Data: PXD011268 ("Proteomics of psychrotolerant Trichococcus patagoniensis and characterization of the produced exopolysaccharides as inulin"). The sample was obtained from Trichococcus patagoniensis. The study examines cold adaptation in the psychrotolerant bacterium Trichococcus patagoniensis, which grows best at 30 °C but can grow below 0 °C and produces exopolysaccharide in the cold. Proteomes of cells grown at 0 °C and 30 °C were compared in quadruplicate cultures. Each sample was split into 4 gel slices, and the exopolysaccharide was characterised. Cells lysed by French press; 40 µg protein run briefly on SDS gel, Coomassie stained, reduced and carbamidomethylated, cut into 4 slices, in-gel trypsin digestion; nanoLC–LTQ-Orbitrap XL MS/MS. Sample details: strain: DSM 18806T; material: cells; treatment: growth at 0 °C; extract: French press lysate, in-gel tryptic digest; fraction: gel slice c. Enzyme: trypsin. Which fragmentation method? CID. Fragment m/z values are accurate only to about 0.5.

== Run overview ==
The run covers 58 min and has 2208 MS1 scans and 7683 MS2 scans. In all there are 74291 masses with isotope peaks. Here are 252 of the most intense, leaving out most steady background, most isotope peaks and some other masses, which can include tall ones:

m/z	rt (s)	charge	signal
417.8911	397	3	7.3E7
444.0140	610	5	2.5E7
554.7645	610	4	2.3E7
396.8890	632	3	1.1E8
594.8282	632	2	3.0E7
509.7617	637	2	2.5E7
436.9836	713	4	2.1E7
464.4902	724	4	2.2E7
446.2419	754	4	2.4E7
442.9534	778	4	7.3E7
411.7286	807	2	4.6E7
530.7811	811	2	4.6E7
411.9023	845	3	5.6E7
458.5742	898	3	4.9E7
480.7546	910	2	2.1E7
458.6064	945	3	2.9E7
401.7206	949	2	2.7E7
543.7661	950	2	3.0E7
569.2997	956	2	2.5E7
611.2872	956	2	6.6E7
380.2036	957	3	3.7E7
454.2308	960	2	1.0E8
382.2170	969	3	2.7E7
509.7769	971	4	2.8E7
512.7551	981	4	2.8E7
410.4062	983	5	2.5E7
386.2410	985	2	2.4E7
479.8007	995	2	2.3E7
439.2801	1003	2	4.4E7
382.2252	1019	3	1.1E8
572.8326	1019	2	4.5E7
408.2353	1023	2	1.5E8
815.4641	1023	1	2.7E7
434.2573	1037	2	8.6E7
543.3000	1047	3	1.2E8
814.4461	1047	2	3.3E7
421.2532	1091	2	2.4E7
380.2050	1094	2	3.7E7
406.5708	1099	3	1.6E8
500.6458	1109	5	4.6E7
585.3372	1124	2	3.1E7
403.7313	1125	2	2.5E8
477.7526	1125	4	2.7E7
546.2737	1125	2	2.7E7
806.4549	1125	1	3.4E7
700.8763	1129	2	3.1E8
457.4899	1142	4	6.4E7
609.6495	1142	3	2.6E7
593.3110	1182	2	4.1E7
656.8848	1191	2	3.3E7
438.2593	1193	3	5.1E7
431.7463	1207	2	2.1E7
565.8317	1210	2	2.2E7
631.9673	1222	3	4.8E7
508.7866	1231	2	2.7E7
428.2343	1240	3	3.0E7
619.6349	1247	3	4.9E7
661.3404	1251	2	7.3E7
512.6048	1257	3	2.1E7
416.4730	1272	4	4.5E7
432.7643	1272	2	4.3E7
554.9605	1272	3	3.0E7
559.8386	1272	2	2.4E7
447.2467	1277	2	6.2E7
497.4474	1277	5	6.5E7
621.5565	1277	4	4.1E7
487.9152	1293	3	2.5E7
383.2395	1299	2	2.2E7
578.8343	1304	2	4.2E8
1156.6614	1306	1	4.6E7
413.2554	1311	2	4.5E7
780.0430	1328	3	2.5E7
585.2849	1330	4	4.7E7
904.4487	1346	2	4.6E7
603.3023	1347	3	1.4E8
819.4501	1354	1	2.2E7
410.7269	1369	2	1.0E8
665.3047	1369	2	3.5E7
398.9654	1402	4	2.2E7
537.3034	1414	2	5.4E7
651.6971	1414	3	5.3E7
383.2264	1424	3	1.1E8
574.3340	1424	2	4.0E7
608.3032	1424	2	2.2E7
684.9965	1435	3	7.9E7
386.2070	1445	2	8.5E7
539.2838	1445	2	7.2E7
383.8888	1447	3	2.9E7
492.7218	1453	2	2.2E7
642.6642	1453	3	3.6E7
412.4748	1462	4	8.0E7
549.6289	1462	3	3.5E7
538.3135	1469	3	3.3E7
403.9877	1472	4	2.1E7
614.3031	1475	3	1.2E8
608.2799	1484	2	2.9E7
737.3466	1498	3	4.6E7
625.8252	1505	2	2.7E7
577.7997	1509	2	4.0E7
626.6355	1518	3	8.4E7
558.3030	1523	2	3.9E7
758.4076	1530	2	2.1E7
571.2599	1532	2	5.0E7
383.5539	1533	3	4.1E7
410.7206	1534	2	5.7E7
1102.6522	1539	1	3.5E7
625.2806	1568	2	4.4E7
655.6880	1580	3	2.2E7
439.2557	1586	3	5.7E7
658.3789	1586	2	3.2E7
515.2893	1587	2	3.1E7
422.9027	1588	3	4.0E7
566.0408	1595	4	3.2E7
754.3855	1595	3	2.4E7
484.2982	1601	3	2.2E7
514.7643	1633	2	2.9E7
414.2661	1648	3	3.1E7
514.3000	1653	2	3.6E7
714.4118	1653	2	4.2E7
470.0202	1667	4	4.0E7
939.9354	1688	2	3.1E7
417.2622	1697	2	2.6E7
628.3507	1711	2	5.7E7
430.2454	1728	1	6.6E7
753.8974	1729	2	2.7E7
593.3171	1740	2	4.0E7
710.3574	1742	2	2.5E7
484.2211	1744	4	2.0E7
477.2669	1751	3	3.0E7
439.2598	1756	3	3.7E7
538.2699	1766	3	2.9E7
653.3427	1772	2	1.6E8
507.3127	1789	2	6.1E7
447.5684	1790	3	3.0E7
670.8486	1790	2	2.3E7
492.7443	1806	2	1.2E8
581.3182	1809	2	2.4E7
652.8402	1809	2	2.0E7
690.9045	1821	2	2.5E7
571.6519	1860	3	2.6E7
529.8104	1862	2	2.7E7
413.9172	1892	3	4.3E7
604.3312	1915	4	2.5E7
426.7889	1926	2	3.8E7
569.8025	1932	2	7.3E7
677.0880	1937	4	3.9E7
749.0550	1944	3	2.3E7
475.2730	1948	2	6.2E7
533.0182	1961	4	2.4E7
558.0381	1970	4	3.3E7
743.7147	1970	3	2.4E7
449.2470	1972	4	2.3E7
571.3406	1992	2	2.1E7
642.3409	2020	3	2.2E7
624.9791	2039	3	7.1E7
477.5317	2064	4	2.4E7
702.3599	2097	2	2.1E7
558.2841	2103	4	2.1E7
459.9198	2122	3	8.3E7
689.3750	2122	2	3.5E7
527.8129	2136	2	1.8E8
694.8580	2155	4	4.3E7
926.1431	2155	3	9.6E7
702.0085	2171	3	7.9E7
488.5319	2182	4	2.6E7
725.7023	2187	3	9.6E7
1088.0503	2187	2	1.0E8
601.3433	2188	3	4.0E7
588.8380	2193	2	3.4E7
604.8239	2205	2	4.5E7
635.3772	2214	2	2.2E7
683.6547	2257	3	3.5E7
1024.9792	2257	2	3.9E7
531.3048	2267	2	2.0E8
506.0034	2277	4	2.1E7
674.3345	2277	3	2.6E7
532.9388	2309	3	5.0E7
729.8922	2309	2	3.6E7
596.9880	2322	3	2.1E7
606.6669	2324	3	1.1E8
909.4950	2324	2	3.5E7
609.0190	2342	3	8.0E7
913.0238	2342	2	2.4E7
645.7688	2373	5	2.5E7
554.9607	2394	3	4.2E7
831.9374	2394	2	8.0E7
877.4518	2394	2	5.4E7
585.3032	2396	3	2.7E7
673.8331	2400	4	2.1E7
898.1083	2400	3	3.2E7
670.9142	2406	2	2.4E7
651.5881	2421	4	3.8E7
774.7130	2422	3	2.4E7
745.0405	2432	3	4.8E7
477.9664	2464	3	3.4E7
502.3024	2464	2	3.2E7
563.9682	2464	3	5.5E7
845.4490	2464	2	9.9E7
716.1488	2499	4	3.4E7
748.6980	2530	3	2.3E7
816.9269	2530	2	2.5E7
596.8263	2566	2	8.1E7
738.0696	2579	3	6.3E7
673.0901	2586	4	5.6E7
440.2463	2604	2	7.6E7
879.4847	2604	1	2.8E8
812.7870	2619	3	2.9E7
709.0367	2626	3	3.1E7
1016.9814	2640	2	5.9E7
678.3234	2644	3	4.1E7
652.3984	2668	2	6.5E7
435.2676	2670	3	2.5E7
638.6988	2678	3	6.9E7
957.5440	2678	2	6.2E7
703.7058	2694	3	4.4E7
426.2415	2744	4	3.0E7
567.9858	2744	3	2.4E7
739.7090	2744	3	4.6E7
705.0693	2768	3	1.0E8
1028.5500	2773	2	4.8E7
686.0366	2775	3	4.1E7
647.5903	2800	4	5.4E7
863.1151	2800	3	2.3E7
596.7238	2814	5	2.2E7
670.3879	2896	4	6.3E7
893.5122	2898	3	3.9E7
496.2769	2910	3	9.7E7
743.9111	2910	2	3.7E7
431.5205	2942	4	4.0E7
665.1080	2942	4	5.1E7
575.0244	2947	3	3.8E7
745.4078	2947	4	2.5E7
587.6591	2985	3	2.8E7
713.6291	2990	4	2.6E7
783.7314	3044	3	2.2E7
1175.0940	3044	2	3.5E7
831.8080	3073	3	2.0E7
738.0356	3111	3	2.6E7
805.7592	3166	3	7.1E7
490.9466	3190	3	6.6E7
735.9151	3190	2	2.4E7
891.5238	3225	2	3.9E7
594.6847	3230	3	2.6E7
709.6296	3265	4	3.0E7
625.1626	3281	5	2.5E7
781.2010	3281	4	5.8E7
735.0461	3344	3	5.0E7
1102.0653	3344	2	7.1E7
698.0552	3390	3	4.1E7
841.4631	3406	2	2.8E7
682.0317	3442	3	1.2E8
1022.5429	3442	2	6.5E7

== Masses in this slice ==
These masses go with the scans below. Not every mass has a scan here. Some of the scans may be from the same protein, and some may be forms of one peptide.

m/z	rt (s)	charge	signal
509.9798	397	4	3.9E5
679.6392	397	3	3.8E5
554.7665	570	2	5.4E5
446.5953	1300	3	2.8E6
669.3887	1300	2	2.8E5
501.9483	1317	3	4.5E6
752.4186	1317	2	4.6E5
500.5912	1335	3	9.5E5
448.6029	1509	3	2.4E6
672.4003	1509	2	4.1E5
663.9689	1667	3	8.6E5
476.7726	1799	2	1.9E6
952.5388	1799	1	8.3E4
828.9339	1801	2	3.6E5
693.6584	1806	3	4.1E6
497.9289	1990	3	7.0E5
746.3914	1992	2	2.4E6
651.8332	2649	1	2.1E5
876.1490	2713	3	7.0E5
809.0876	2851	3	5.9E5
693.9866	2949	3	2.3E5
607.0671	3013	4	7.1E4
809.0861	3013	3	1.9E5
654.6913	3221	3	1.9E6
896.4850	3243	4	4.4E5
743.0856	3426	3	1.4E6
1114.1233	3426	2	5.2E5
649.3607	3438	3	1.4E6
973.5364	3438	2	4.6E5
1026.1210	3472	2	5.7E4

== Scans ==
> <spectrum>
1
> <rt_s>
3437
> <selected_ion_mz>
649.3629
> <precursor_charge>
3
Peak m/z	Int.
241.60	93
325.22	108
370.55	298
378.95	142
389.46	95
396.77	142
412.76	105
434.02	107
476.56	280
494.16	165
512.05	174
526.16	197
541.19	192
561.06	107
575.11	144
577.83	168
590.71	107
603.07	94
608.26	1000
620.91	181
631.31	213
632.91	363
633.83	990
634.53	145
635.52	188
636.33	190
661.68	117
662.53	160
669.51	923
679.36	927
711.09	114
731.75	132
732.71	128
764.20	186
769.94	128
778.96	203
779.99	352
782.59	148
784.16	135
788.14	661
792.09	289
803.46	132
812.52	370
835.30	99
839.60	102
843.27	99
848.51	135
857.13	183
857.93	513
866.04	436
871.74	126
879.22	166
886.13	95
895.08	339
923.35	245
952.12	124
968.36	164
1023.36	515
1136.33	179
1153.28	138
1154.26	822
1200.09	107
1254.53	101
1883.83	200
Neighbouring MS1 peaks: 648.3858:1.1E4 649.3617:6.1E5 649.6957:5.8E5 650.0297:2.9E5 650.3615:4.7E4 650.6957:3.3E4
Fragment assignments:
m/z 378.95: y3 +GFR
m/z 494.16: y4 +D
m/z 608.26: y5 +N
m/z 679.36: y6 +A
m/z 792.09: y7 +L
m/z 396.77: y7(2+)
m/z 923.35: y8 +M
m/z 526.16: y10(2+) +GA
m/z 731.75: y15(2+)
m/z 788.14: y16(2+) +I
m/z 866.04: y18(2+) +GV
m/z 541.19: b6
m/z 711.09: b8 +LG
m/z 476.56: b11(2+) +AIG
m/z 1023.36: b12 +A
m/z 512.05: b12(2+)
m/z 1154.26: b13 +M
m/z 577.83: b13(2+)
m/z 634.53: b14(2+) +L
m/z 669.51: b15(2+) +A
m/z 784.16: b17(2+) +ND
m/z 812.52: b18(2+) +G
m/z 886.13: b19(2+) +F
m/z 636.33: b7-H2O
m/z 764.20: b9-H2O
ID: TLGVIGLGAIGAMLANDGFR, 99%
Protein: D-3-phosphoglycerate dehydrogenase (C8U37_105167, A0A2T5IN82)

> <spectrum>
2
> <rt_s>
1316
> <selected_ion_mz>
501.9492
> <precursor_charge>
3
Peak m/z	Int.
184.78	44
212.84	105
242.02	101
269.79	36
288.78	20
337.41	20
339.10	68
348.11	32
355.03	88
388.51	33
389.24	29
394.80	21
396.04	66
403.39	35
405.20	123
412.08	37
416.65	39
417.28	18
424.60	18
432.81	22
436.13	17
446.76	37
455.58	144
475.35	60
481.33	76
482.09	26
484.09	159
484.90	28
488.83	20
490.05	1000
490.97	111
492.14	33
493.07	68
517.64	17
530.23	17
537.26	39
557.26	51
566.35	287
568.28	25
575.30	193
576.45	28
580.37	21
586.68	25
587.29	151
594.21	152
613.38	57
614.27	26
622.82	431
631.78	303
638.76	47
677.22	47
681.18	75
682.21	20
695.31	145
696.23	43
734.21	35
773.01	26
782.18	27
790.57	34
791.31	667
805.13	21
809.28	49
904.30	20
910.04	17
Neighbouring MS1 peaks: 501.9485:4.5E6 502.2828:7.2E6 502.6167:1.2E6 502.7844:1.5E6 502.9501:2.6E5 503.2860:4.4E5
Fragment assignments:
m/z 537.26: y4
m/z 594.21: y5 +G
m/z 695.31: y6 +T
m/z 412.08: y7(2+) +Q
m/z 575.30: y11(2+)
m/z 631.78: y12(2+) +I
m/z 242.02: b2 +LK
m/z 355.03: b3 +I
m/z 580.37: b6 +PAG
m/z 681.18: b7 +T
m/z 809.28: b8 +Q
m/z 405.20: b8(2+)
m/z 455.58: b9(2+) +T
m/z 484.09: b10(2+) +G
m/z 677.22: y6-H2O
m/z 566.35: y11-H2O(2+)
m/z 622.82: y12-H2O(2+)
m/z 791.31: b8-H2O
m/z 682.21: b7+i
m/z 696.23: y6+i
ID: LKIPAGTQTGTNFR, 99%
Protein: Chaperone protein DnaJ (dnaJ, A0A2T5ILN7)

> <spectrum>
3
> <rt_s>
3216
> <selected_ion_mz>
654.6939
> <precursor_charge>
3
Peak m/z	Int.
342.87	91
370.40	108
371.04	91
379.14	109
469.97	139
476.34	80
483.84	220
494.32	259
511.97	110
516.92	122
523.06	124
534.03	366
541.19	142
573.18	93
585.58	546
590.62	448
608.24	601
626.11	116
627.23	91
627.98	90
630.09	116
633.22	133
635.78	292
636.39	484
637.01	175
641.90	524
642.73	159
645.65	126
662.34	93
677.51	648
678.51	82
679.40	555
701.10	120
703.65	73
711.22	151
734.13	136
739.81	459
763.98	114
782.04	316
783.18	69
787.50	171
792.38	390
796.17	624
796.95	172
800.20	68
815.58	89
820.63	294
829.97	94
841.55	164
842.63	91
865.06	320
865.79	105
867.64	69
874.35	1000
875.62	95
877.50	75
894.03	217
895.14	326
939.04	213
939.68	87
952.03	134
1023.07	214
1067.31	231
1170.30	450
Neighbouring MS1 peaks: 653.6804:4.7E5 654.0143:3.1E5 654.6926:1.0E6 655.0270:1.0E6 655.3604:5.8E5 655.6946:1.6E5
Compared with scan 1, this peptide measures about 15.99 Da heavier. The peaks in common include that scan's b6, b12(2+), y3 and y5. Moved by the same mass, divided by the ion's charge: that scan's b13 to 1170.30, b13(2+) to 585.58, b15(2+) to 677.51, b18(2+) to 820.63, y8 to 939.04.
Fragment assignments:
m/z 379.14: y3 +GFR
m/z 608.24: y5 +ND
m/z 939.04: y8 +M(+15.99)LA
m/z 469.97: y8(2+)
m/z 1067.31: y10 +GA
m/z 534.03: y10(2+)
m/z 590.62: y11(2+) +I
m/z 739.81: y15(2+)
m/z 796.17: y16(2+) +I
m/z 874.35: y18(2+) +GV
m/z 371.04: b4
m/z 541.19: b6 +IG
m/z 782.04: b9 +LGA
m/z 895.14: b10 +I
m/z 511.97: b12(2+) +GA
m/z 1170.30: b13 +M(+15.99)
m/z 585.58: b13(2+)
m/z 641.90: b14(2+) +L
m/z 677.51: b15(2+) +A
m/z 820.63: b18(2+) +NDG
m/z 523.06: b6-H2O
m/z 877.50: b10-H2O
m/z 633.22: b14-H2O(2+)
m/z 626.11: y12(2+) or a7
m/z 711.22: b8 or y14(2+)
m/z 792.38: b17(2+) or y7
ID: TLGVIGLGAIGAM(+15.99)LANDGFR, 99%
Protein: D-3-phosphoglycerate dehydrogenase (C8U37_105167, A0A2T5IN82)

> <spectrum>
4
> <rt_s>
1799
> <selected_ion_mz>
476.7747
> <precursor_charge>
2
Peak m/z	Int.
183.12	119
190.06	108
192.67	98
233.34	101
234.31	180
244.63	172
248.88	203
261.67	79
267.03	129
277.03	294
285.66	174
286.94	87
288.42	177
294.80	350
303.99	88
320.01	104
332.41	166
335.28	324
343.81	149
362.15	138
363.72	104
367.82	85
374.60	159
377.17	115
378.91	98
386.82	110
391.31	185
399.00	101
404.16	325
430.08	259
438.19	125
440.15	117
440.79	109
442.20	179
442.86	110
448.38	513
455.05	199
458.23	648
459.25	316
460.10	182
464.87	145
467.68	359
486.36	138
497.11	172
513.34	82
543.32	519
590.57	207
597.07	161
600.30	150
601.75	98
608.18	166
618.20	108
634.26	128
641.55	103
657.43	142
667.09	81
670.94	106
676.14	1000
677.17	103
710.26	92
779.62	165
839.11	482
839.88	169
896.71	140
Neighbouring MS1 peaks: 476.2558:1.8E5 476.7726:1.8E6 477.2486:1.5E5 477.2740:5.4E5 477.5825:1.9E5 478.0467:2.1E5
Fragment assignments:
m/z 234.31: y2 +SK
m/z 335.28: y3 +T
m/z 448.38: y4 +L
m/z 676.14: y6 +DL
m/z 467.68: prec-H2O(2+)
m/z 677.17: y6+i
ID: IYDLLTSK, 95%
Protein: Exopolysaccharide biosynthesis polyprenyl glycosylphosphotransferase (C8U37_106172, A0A2T5IMJ7)

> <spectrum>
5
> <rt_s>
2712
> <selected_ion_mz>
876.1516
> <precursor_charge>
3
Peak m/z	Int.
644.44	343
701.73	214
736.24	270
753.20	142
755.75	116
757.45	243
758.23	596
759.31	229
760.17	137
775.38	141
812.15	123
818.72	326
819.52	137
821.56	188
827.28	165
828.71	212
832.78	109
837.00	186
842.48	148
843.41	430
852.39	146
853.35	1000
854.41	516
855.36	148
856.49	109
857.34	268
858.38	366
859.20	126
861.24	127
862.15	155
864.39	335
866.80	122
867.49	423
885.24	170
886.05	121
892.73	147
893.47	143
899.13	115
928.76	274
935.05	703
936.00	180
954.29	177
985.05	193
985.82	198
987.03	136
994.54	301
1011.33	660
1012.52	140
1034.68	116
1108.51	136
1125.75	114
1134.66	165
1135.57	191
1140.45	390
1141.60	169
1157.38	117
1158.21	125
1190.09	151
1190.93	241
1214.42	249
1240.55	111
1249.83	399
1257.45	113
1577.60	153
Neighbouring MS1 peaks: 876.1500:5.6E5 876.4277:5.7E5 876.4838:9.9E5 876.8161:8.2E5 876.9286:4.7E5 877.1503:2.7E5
Fragment assignments:
m/z 758.23: y7
m/z 857.34: y8 +V
m/z 994.54: y9 +H
m/z 736.24: y13(2+)
m/z 828.71: y15(2+) +AD
m/z 892.73: y16(2+) +K
m/z 928.76: y17(2+) +A
m/z 985.05: y18(2+) +L
m/z 1034.68: y19(2+) +V
m/z 1134.66: y21(2+) +AE
m/z 1190.93: y22(2+) +I
m/z 842.48: b9
m/z 885.24: b17(2+)
m/z 935.05: b18(2+) +V
m/z 1190.09: b23(2+)
m/z 1240.55: b24(2+) +T
m/z 1125.75: b22(2+) or y21-H2O(2+)
m/z 759.31: y7+i
ID: ASSIAEVLAKADYISIHVPVNAETK, 99%
Protein: D-3-phosphoglycerate dehydrogenase (C8U37_105167, A0A2T5IN82)

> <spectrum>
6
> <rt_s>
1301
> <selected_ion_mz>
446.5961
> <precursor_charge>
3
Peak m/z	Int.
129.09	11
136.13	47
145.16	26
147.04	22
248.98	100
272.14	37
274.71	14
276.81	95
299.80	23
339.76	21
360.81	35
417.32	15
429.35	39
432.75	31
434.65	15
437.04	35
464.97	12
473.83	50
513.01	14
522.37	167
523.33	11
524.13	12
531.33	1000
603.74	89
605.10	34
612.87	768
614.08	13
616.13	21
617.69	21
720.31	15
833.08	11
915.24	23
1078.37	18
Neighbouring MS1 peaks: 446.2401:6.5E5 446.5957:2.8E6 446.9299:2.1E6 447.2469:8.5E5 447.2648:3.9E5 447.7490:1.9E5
Fragment assignments:
m/z 147.04: y1 +K
m/z 720.31: y6
m/z 360.81: y6(2+)
m/z 473.83: y8(2+) +LL
m/z 531.33: y9(2+) +D
m/z 612.87: y10(2+) +Y
m/z 276.81: b2 +IY
m/z 522.37: y9-H2O(2+)
m/z 603.74: y10-H2O(2+)
m/z 248.98: a2
m/z 136.13: immonium Y
ID: IYDLLTSKEKK, 99%
Protein: Exopolysaccharide biosynthesis polyprenyl glycosylphosphotransferase (C8U37_106172, A0A2T5IMJ7)

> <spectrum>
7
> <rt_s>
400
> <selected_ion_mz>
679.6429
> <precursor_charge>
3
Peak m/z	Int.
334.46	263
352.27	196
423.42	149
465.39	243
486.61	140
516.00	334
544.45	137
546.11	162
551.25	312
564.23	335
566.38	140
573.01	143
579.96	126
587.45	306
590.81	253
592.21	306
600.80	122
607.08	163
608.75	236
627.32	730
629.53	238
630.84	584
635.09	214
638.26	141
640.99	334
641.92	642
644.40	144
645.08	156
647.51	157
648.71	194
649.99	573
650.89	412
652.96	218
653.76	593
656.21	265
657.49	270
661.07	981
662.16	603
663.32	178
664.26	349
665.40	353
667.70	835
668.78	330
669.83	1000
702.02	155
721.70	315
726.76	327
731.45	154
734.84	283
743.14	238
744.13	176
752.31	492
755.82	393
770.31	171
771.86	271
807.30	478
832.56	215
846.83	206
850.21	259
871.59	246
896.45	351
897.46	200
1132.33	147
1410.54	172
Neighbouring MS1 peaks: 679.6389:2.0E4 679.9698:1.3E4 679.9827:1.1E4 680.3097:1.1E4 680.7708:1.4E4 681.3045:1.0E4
Fragment assignments:
m/z 627.32: y6
m/z 638.26: y13(2+)
m/z 752.31: y15(2+) +KT
m/z 832.56: y16(2+) +C(+57.02)
m/z 641.92: b12(2+)
m/z 1410.54: b13 +K
ID: DEEC(+57.02)KTC(+57.02)SGSGAKPGTQPK, 90%
Protein: Chaperone protein DnaJ (dnaJ, A0A2T5ILN7)

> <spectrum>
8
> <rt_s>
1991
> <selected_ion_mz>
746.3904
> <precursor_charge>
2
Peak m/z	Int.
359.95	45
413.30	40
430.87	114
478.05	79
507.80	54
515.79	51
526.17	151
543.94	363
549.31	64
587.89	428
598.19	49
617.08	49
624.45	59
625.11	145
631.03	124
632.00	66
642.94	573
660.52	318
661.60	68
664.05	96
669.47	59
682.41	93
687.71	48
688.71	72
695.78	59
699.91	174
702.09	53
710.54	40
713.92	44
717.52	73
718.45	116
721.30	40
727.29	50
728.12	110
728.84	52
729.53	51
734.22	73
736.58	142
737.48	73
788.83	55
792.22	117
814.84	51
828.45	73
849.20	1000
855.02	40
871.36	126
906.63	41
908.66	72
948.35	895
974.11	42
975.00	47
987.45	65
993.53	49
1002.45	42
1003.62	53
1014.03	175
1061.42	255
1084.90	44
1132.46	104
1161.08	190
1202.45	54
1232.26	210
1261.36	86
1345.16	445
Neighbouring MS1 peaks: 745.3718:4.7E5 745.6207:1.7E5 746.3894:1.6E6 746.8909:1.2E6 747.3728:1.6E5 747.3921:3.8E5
Fragment assignments:
m/z 478.05: y4
m/z 664.05: y6 +DA
m/z 792.22: y7 +Q
m/z 849.20: y8 +G
m/z 948.35: y9 +V
m/z 1061.42: y10 +I
m/z 1132.46: y11 +A
m/z 1261.36: y12 +E
m/z 631.03: y12(2+)
m/z 695.78: y13(2+) +E
m/z 359.95: b3 +TEE
m/z 430.87: b4 +A
m/z 543.94: b5 +I
m/z 642.94: b6 +V
m/z 699.91: b7 +G
m/z 1014.03: b10 +QDA
m/z 1161.08: b11 +F
m/z 1232.26: b12 +A
m/z 526.17: b5-H2O
m/z 625.11: b6-H2O
ID: TEEAIVGQDAFALK, 99%
Protein: Pyruvate kinase (C8U37_10753, A0A2T5ILI6)

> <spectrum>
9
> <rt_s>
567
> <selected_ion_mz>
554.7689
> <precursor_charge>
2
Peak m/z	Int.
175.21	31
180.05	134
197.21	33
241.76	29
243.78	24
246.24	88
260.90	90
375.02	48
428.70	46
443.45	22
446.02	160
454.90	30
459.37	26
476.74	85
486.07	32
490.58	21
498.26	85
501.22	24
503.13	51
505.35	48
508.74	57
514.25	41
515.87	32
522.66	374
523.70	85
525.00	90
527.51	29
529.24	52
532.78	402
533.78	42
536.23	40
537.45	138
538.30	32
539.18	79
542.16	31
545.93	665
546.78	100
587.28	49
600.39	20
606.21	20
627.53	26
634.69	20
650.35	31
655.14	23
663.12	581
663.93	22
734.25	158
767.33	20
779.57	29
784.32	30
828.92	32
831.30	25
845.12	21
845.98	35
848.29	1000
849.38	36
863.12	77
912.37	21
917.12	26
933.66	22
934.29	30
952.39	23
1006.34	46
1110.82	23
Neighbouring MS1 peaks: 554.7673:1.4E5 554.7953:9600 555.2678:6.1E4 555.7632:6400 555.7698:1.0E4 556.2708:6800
Fragment assignments:
m/z 246.24: y2 +AR
m/z 606.21: y5 +M(+15.99)NV
m/z 663.12: y6 +G
m/z 734.25: y7 +A
m/z 848.29: y8 +N
m/z 498.26: y9(2+) +M(+15.99)
m/z 260.90: b2 +LM(+15.99)
m/z 375.02: b3 +N
m/z 446.02: b4 +A
m/z 503.13: b5 +G
m/z 863.12: b8 +M(+15.99)NV
m/z 934.29: b9 +A
m/z 831.30: y8-NH3
m/z 486.07: b5-NH3
m/z 845.12: b8-H2O
m/z 545.93: prec-H2O(2+)
m/z 663.93: y6+i
m/z 849.38: y8+i
ID: LM(+15.99)NAGM(+15.99)NVAR, 99%
Protein: Pyruvate kinase (C8U37_10753, A0A2T5ILI6)

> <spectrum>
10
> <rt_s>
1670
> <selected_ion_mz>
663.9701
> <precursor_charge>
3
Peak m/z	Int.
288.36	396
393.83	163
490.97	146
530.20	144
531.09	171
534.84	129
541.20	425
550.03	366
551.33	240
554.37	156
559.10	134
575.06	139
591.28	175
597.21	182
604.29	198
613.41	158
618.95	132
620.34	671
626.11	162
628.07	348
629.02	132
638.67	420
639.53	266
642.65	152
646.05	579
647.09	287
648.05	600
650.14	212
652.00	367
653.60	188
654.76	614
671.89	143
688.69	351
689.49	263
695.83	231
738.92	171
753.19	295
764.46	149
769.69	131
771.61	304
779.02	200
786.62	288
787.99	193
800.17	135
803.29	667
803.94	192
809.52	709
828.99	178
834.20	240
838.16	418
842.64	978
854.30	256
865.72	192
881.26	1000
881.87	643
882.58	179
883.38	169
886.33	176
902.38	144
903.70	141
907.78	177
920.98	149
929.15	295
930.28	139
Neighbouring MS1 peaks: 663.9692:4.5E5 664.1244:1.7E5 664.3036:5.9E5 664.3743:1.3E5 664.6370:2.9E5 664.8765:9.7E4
Fragment assignments: none
ID: none found

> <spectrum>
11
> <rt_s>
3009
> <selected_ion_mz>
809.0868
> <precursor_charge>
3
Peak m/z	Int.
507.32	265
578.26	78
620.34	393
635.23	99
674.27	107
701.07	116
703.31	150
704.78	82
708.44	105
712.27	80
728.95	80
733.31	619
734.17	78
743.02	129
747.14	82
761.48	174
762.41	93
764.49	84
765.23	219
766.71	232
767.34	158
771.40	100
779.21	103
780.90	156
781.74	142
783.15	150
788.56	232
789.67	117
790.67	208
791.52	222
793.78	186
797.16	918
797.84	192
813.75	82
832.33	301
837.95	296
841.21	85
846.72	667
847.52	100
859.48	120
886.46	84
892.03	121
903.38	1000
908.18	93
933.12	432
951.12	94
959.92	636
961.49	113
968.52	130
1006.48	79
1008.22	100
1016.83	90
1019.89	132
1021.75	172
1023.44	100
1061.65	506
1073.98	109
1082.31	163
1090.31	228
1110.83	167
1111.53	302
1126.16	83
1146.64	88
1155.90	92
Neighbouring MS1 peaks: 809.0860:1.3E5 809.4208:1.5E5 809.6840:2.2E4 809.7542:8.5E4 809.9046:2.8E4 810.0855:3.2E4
Fragment assignments:
m/z 507.32: y4
m/z 620.34: y5 +L
m/z 733.31: y6 +L
m/z 832.33: y7 +V
m/z 1146.64: y10 +ENA
m/z 703.31: y12(2+) +MK
m/z 767.34: y13(2+) +Q
m/z 859.48: y15(2+) +LA
m/z 933.12: y16(2+) +F
m/z 968.52: y17(2+) +A
m/z 1061.65: y19(2+) +DA
m/z 1111.53: y20(2+) +V
m/z 704.78: b13(2+)
m/z 797.16: b15(2+) +NA
m/z 846.72: b16(2+) +V
m/z 959.92: b18(2+) +LL
m/z 1016.83: b19(2+) +N
m/z 1126.16: b21(2+) +FA
m/z 886.46: y8-NH3
m/z 903.38: y8 or b17(2+)
m/z 734.17: y6+i
ID: GM(+15.99)VDAAFLAQMKENAVLLNFAR, 99%
Protein: D-3-phosphoglycerate dehydrogenase (C8U37_105167, A0A2T5IN82)

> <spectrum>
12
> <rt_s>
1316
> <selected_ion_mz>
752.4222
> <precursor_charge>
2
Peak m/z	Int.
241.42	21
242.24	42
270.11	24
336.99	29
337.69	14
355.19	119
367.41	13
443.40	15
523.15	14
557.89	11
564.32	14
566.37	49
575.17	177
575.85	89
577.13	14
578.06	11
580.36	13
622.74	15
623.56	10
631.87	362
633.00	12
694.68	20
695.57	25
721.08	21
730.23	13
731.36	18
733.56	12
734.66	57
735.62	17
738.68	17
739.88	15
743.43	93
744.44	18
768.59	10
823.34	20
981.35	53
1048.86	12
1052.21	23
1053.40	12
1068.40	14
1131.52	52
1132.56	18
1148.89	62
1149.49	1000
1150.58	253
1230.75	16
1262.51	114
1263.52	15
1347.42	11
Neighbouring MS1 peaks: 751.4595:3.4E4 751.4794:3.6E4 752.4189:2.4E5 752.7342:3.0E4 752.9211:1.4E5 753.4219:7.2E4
The same neutral mass as scan 2, in a different charge state and at about the same time. Recurring here: that scan's b2, b3, y11(2+) and y12(2+).
Fragment assignments:
m/z 823.34: y7
m/z 981.35: y9 +GT
m/z 1052.21: y10 +A
m/z 1149.49: y11 +P
m/z 575.17: y11(2+)
m/z 1262.51: y12 +I
m/z 631.87: y12(2+)
m/z 242.24: b2 +LK
m/z 355.19: b3 +I
m/z 1131.52: y11-H2O
m/z 566.37: y11-H2O(2+)
m/z 336.99: b3-H2O
m/z 743.43: prec-H2O(2+)
m/z 1053.40: y10+i
m/z 1150.58: y11+i
m/z 1263.52: y12+i
ID: LKIPAGTQTGTNFR, 99%
Protein: Chaperone protein DnaJ (dnaJ, A0A2T5ILN7)

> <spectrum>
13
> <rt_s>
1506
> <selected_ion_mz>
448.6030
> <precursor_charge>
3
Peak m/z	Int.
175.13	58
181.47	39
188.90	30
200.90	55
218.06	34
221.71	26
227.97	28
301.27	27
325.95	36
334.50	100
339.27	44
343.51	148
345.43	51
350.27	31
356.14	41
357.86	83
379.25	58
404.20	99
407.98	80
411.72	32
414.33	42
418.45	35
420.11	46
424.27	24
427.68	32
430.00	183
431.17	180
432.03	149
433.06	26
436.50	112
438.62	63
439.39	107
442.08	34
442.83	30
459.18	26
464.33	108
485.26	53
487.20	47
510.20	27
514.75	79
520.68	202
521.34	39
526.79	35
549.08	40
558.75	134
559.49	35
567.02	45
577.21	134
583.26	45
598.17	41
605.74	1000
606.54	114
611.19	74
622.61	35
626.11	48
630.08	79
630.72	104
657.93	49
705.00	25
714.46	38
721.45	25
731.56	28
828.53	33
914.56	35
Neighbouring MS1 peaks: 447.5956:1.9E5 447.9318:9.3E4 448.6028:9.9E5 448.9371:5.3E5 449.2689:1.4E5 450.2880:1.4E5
Fragment assignments:
m/z 218.06: y2 +AK
m/z 558.75: y11(2+)
m/z 356.14: b3 +VQK
m/z 301.27: b6(2+) +ASS
m/z 714.46: b7 +I
m/z 357.86: b7(2+)
m/z 914.56: b9 +AE
ID: VQKASSIAEVLAK, 99%
Protein: D-3-phosphoglycerate dehydrogenase (C8U37_105167, A0A2T5IN82)

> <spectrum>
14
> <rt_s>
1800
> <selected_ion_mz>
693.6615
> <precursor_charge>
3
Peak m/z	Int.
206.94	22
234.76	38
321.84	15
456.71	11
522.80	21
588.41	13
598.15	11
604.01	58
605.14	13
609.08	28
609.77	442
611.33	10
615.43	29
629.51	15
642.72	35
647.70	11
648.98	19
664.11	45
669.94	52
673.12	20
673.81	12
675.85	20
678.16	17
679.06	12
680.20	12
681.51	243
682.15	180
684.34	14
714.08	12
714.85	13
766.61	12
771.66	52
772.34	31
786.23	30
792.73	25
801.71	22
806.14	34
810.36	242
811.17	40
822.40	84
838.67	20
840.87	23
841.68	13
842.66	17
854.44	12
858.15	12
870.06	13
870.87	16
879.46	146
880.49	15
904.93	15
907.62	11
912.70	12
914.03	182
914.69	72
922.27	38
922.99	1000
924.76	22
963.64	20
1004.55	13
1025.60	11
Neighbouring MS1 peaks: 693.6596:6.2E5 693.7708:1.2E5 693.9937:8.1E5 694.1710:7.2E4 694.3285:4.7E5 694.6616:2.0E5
Fragment assignments:
m/z 822.40: y16(2+)
m/z 879.46: y17(2+) +N
m/z 922.99: y18(2+) +S
m/z 914.03: y18-H2O(2+)
m/z 609.77: y18-H2O(3+)
ID: AYSNTDMAEAIGQSVGHTAR, 99%
Protein: Pyruvate kinase (C8U37_10753, A0A2T5ILI6)

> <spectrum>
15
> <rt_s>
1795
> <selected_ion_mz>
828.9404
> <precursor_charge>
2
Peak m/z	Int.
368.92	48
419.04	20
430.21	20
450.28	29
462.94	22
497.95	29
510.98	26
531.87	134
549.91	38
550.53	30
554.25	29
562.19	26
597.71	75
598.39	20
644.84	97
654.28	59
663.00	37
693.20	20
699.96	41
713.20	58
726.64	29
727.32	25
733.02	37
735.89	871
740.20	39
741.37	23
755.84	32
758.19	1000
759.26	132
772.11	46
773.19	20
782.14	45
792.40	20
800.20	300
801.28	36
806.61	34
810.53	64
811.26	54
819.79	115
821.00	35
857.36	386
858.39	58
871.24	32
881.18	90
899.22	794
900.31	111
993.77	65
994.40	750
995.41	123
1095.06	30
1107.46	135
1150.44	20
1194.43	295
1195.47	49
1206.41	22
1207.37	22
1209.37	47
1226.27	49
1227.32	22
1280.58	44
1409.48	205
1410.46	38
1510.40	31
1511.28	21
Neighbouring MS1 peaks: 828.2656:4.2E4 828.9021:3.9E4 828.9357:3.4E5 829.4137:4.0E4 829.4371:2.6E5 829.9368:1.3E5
Relative to scan 5, this peptide measures about 969.57 Da lighter. Shared peaks include scan 5's y7, y8, y9 and y13(2+).
Fragment assignments:
m/z 562.19: y5
m/z 758.19: y7 +PV
m/z 857.36: y8 +V
m/z 994.40: y9 +H
m/z 1107.46: y10 +I
m/z 554.25: y10(2+)
m/z 1194.43: y11 +S
m/z 597.71: y11(2+)
m/z 654.28: y12(2+) +I
m/z 735.89: y13(2+) +Y
m/z 462.94: b4
m/z 800.20: b7 +SIH
m/z 899.22: b8 +V
m/z 1209.37: b11 +PVN
m/z 1280.58: b12 +A
m/z 1409.48: b13 +E
m/z 740.20: y7-H2O
m/z 782.14: b7-H2O
m/z 881.18: b8-H2O
m/z 871.24: a8
m/z 819.79: prec-H2O(2+)
m/z 741.37: y7-H2O+i
m/z 759.26: y7+i
m/z 801.28: b7+i
m/z 858.39: y8+i
m/z 900.31: b8+i
m/z 995.41: y9+i
m/z 1195.47: y11+i
m/z 1410.46: b13+i
ID: ADYISIHVPVNAETK, 99%
Protein: D-3-phosphoglycerate dehydrogenase (C8U37_105167, A0A2T5IN82)

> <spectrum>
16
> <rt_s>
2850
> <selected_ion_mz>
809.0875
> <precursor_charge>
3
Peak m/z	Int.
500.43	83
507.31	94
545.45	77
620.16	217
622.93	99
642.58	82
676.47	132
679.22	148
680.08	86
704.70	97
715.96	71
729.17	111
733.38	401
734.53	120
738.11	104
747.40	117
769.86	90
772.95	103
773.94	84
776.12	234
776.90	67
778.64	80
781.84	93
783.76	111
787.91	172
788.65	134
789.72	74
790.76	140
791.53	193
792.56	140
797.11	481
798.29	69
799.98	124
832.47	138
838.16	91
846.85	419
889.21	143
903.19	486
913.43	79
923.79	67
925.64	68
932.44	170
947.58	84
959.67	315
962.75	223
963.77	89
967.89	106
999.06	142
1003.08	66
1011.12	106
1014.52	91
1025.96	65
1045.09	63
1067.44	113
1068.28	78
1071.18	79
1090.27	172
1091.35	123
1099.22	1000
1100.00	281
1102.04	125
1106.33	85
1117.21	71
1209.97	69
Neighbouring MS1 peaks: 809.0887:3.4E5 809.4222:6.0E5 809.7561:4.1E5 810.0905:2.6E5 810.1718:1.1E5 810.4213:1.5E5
Same precursor as scan 11, but 3 min earlier. A modification may sit on another residue here, which would move the fragments between the two sites. Recurring here: scan 11's b13(2+), b15(2+), b16(2+), b18(2+), y4, y5, y6 and y7.
Fragment assignments:
m/z 507.31: y4
m/z 620.16: y5 +L
m/z 733.38: y6 +L
m/z 832.47: y7 +V
m/z 704.70: b13(2+)
m/z 797.11: b15(2+) +NA
m/z 846.85: b16(2+) +V
m/z 959.67: b18(2+) +LL
m/z 1003.08: y18-H2O(2+)
m/z 903.19: y8 or b17(2+)
m/z 734.53: y6+i
ID: GMVDAAFLAQM(+15.99)KENAVLLNFAR, 75% or GM(+15.99)VDAAFLAQMKENAVLLNFAR, 10%
Protein: D-3-phosphoglycerate dehydrogenase (C8U37_105167, A0A2T5IN82)

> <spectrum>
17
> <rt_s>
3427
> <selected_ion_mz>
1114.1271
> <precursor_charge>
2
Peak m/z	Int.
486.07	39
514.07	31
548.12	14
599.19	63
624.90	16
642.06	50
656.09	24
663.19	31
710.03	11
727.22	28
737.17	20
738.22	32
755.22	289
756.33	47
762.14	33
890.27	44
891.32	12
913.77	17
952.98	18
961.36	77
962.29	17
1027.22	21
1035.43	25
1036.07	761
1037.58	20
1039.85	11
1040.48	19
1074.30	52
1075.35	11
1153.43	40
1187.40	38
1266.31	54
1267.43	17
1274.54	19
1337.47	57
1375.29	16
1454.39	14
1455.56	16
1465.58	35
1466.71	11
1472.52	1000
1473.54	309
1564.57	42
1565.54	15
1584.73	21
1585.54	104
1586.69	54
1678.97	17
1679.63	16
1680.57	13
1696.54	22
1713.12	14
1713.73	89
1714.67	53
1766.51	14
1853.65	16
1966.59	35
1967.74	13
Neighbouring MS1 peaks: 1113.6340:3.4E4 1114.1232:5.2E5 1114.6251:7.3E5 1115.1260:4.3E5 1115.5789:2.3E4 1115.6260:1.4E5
Fragment assignments:
m/z 663.19: y7
m/z 762.14: y8 +V
m/z 890.27: y9 +Q
m/z 961.36: y10 +A
m/z 1074.30: y11 +L
m/z 1187.40: y12 +L
m/z 1472.52: y15 +PTS
m/z 1585.54: y16 +I
m/z 1713.73: y17 +Q
m/z 1036.07: y20(2+) +PFI
m/z 514.07: b5
m/z 642.06: b6 +Q
m/z 755.22: b7 +I
m/z 1153.43: b11
m/z 1337.47: b13 +LA
m/z 1465.58: b14 +Q
m/z 1564.57: b15 +V
m/z 737.17: b7-H2O
m/z 738.22: b7-NH3
m/z 486.07: a5
m/z 727.22: a7
m/z 756.33: b7+i
m/z 891.32: y9+i
m/z 962.29: y10+i
m/z 1075.35: y11+i
m/z 1466.71: b14+i
m/z 1473.54: y15+i
m/z 1565.54: b15+i
m/z 1586.69: y16+i
m/z 1714.67: y17+i
ID: GVPFIQIPTSLLAQVDSSIGGK, 99%
Protein: 3-dehydroquinate synthase (aroB, A0A2T5IN18)

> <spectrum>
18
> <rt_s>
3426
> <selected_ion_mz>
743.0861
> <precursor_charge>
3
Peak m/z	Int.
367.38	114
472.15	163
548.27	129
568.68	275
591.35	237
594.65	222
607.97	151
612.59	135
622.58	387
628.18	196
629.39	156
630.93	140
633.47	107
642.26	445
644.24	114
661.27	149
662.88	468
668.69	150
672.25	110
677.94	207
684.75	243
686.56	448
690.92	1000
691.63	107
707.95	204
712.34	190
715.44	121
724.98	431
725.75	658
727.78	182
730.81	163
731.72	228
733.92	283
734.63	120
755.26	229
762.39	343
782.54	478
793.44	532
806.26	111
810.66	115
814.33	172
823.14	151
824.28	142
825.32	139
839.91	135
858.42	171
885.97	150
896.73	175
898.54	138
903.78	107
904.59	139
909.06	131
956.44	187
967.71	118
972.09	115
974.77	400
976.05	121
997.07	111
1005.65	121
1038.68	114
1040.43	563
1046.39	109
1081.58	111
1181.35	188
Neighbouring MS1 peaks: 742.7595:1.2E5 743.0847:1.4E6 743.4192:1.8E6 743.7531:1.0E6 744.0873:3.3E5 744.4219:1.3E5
The same neutral mass as scan 17, at another charge and at about the same time. Recurring here: that scan's b6, b7 and y8.
Fragment assignments:
m/z 548.27: y6
m/z 762.39: y8 +VD
m/z 793.44: y16(2+)
m/z 642.26: b6
m/z 755.26: b7 +I
m/z 1040.43: b10 +PTS
m/z 782.54: b15(2+)
ID: GVPFIQIPTSLLAQVDSSIGGK, 90%
Protein: 3-dehydroquinate synthase (aroB, A0A2T5IN18)

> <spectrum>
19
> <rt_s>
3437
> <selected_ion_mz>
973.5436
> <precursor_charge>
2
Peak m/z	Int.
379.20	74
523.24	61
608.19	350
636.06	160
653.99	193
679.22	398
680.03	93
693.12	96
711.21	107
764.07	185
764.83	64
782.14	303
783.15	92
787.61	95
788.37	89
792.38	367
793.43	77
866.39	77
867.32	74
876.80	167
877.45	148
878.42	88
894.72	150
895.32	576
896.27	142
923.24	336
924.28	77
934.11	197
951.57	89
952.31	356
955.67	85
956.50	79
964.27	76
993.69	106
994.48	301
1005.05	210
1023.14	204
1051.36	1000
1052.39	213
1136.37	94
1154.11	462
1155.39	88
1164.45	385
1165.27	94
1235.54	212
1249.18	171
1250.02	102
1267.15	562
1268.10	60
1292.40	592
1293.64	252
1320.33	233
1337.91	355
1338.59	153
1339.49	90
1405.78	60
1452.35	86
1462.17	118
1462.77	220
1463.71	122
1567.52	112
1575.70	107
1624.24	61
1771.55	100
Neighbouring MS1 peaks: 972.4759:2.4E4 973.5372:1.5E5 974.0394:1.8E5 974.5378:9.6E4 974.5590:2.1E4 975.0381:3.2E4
Same neutral mass as scan 1, at another charge and at about the same time. The peaks in common include scan 1's b8, y3, y5, y6, y7, y8 and y18(2+).
Fragment assignments:
m/z 379.20: y3 +GFR
m/z 608.19: y5 +ND
m/z 679.22: y6 +A
m/z 792.38: y7 +L
m/z 923.24: y8 +M
m/z 994.48: y9 +A
m/z 1051.36: y10 +G
m/z 1164.45: y11 +I
m/z 1235.54: y12 +A
m/z 1292.40: y13 +G
m/z 1405.78: y14 +L
m/z 1462.77: y15 +G
m/z 1575.70: y16 +I
m/z 866.39: y18(2+) +GV
m/z 711.21: b8
m/z 782.14: b9 +A
m/z 895.32: b10 +I
m/z 952.31: b11 +G
m/z 1338.59: b15
m/z 1567.52: b17 +ND
m/z 523.24: b6-H2O
m/z 693.12: b8-H2O
m/z 877.45: b10-H2O
m/z 964.27: prec-H2O(2+)
m/z 680.03: y6+i
m/z 783.15: b9+i
m/z 793.43: y7+i
m/z 878.42: b10-H2O+i
m/z 896.27: b10+i
m/z 924.28: y8+i
m/z 1052.39: y10+i
m/z 1165.27: y11+i
m/z 1339.49: b15+i
m/z 1463.71: y15+i
ID: TLGVIGLGAIGAMLANDGFR, 90%
Protein: D-3-phosphoglycerate dehydrogenase (C8U37_105167, A0A2T5IN82)

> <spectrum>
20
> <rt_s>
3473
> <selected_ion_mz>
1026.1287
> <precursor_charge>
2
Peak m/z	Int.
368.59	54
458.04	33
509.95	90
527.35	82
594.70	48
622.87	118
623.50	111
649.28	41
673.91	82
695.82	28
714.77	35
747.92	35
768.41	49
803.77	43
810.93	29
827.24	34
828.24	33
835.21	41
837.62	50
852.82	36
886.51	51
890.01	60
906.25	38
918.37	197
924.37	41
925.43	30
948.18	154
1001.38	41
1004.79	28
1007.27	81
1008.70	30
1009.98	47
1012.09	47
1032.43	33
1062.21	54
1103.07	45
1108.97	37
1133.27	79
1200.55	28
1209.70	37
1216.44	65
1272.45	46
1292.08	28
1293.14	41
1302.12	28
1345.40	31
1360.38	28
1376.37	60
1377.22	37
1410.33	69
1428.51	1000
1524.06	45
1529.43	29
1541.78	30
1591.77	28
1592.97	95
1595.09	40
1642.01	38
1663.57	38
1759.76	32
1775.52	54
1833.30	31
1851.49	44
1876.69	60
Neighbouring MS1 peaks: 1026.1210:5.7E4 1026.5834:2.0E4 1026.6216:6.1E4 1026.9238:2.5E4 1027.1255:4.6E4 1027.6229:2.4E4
Fragment assignments:
m/z 527.35: y5
m/z 918.37: y8 +PFF
m/z 1032.43: y9 +N
m/z 1216.44: y11 +IA
m/z 1428.51: y13 +PD
m/z 714.77: y13(2+)
m/z 1541.78: y14 +L
m/z 623.50: b6
m/z 835.21: b8 +PD
m/z 948.18: b9 +I
m/z 1133.27: b11 +AN
m/z 1001.38: b10-H2O
m/z 509.95: b5 or y5-NH3
ID: LIGLLLPDIANPFFPLVAK, 90%
Protein: LacI family transcriptional regulator (C8U37_10449, A0A2T5INK2)

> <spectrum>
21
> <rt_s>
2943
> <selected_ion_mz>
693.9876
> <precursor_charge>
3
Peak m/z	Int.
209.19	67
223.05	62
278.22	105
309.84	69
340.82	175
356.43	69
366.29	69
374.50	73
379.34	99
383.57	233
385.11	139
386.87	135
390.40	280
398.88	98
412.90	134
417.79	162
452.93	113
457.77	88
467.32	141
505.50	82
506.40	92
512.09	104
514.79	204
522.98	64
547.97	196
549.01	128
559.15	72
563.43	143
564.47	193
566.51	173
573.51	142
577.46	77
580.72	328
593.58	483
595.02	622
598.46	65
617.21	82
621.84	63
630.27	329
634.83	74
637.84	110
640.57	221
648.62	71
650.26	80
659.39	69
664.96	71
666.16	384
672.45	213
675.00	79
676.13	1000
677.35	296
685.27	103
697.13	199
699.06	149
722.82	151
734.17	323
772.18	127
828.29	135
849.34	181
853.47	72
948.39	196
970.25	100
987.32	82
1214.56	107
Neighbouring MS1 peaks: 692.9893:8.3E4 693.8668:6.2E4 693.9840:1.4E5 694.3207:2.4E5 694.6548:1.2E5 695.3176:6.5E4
Fragment assignments: none
ID: none found

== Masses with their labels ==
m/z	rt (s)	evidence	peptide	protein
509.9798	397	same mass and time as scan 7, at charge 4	DEEC(+57.02)KTC(+57.02)SGSGAKPGTQPK	dnaJ
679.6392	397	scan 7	DEEC(+57.02)KTC(+57.02)SGSGAKPGTQPK	dnaJ
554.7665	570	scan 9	LM(+15.99)NAGM(+15.99)NVAR	Pyruvate kinase (A0A2T5ILI6)
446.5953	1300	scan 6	IYDLLTSKEKK	Exopolysaccharide biosynthesis polyprenyl glycosylphosphotransferase (A0A2T5IMJ7)
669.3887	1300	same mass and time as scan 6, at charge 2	IYDLLTSKEKK	Exopolysaccharide biosynthesis polyprenyl glycosylphosphotransferase (A0A2T5IMJ7)
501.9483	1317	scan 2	LKIPAGTQTGTNFR	dnaJ
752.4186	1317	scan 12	LKIPAGTQTGTNFR	dnaJ
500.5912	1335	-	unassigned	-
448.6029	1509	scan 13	VQKASSIAEVLAK	D-3-phosphoglycerate dehydrogenase (A0A2T5IN82)
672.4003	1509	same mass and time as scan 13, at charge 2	VQKASSIAEVLAK	D-3-phosphoglycerate dehydrogenase (A0A2T5IN82)
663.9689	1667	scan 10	unassigned	-
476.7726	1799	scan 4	IYDLLTSK	Exopolysaccharide biosynthesis polyprenyl glycosylphosphotransferase (A0A2T5IMJ7)
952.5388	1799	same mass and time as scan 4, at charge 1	IYDLLTSK	Exopolysaccharide biosynthesis polyprenyl glycosylphosphotransferase (A0A2T5IMJ7)
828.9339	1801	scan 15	ADYISIHVPVNAETK	D-3-phosphoglycerate dehydrogenase (A0A2T5IN82)
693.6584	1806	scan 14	AYSNTDMAEAIGQSVGHTAR	Pyruvate kinase (A0A2T5ILI6)
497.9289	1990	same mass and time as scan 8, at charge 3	TEEAIVGQDAFALK	Pyruvate kinase (A0A2T5ILI6)
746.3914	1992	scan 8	TEEAIVGQDAFALK	Pyruvate kinase (A0A2T5ILI6)
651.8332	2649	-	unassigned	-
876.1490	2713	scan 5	ASSIAEVLAKADYISIHVPVNAETK	D-3-phosphoglycerate dehydrogenase (A0A2T5IN82)
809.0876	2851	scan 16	GMVDAAFLAQM(+15.99)KENAVLLNFAR (site uncertain)	D-3-phosphoglycerate dehydrogenase (A0A2T5IN82)
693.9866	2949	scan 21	unassigned	-
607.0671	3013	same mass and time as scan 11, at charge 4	GM(+15.99)VDAAFLAQMKENAVLLNFAR	D-3-phosphoglycerate dehydrogenase (A0A2T5IN82)
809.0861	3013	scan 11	GM(+15.99)VDAAFLAQMKENAVLLNFAR	D-3-phosphoglycerate dehydrogenase (A0A2T5IN82)
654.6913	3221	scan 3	TLGVIGLGAIGAM(+15.99)LANDGFR	D-3-phosphoglycerate dehydrogenase (A0A2T5IN82)
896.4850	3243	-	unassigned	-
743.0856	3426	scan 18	GVPFIQIPTSLLAQVDSSIGGK	aroB
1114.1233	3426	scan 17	GVPFIQIPTSLLAQVDSSIGGK	aroB
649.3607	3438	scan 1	TLGVIGLGAIGAMLANDGFR	D-3-phosphoglycerate dehydrogenase (A0A2T5IN82)
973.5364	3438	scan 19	TLGVIGLGAIGAMLANDGFR	D-3-phosphoglycerate dehydrogenase (A0A2T5IN82)
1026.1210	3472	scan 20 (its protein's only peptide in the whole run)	LIGLLLPDIANPFFPLVAK	LacI family transcriptional regulator (A0A2T5INK2) (rests on one peptide)

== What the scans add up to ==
- Scans 1, 3, 5, 11, 13, 15, 16 and 19: 5 peptides of D-3-phosphoglycerate dehydrogenase (C8U37_105167, A0A2T5IN82). These scans cover residues 136-155 and 179-228 of its 389 residues.
- Scans 2, 7 and 12: 2 peptides of Chaperone protein DnaJ (dnaJ, A0A2T5ILN7). These scans cover residues 146-164 and 300-313 of its 380 residues.
- Scans 4 and 6: 2 peptides of Exopolysaccharide biosynthesis polyprenyl glycosylphosphotransferase (C8U37_106172, A0A2T5IMJ7). These scans cover residues 203-213 of its 464 residues.
- Scans 8, 9 and 14: 3 peptides of Pyruvate kinase (C8U37_10753, A0A2T5ILI6). These scans cover residues 23-32 and 335-368 of its 585 residues.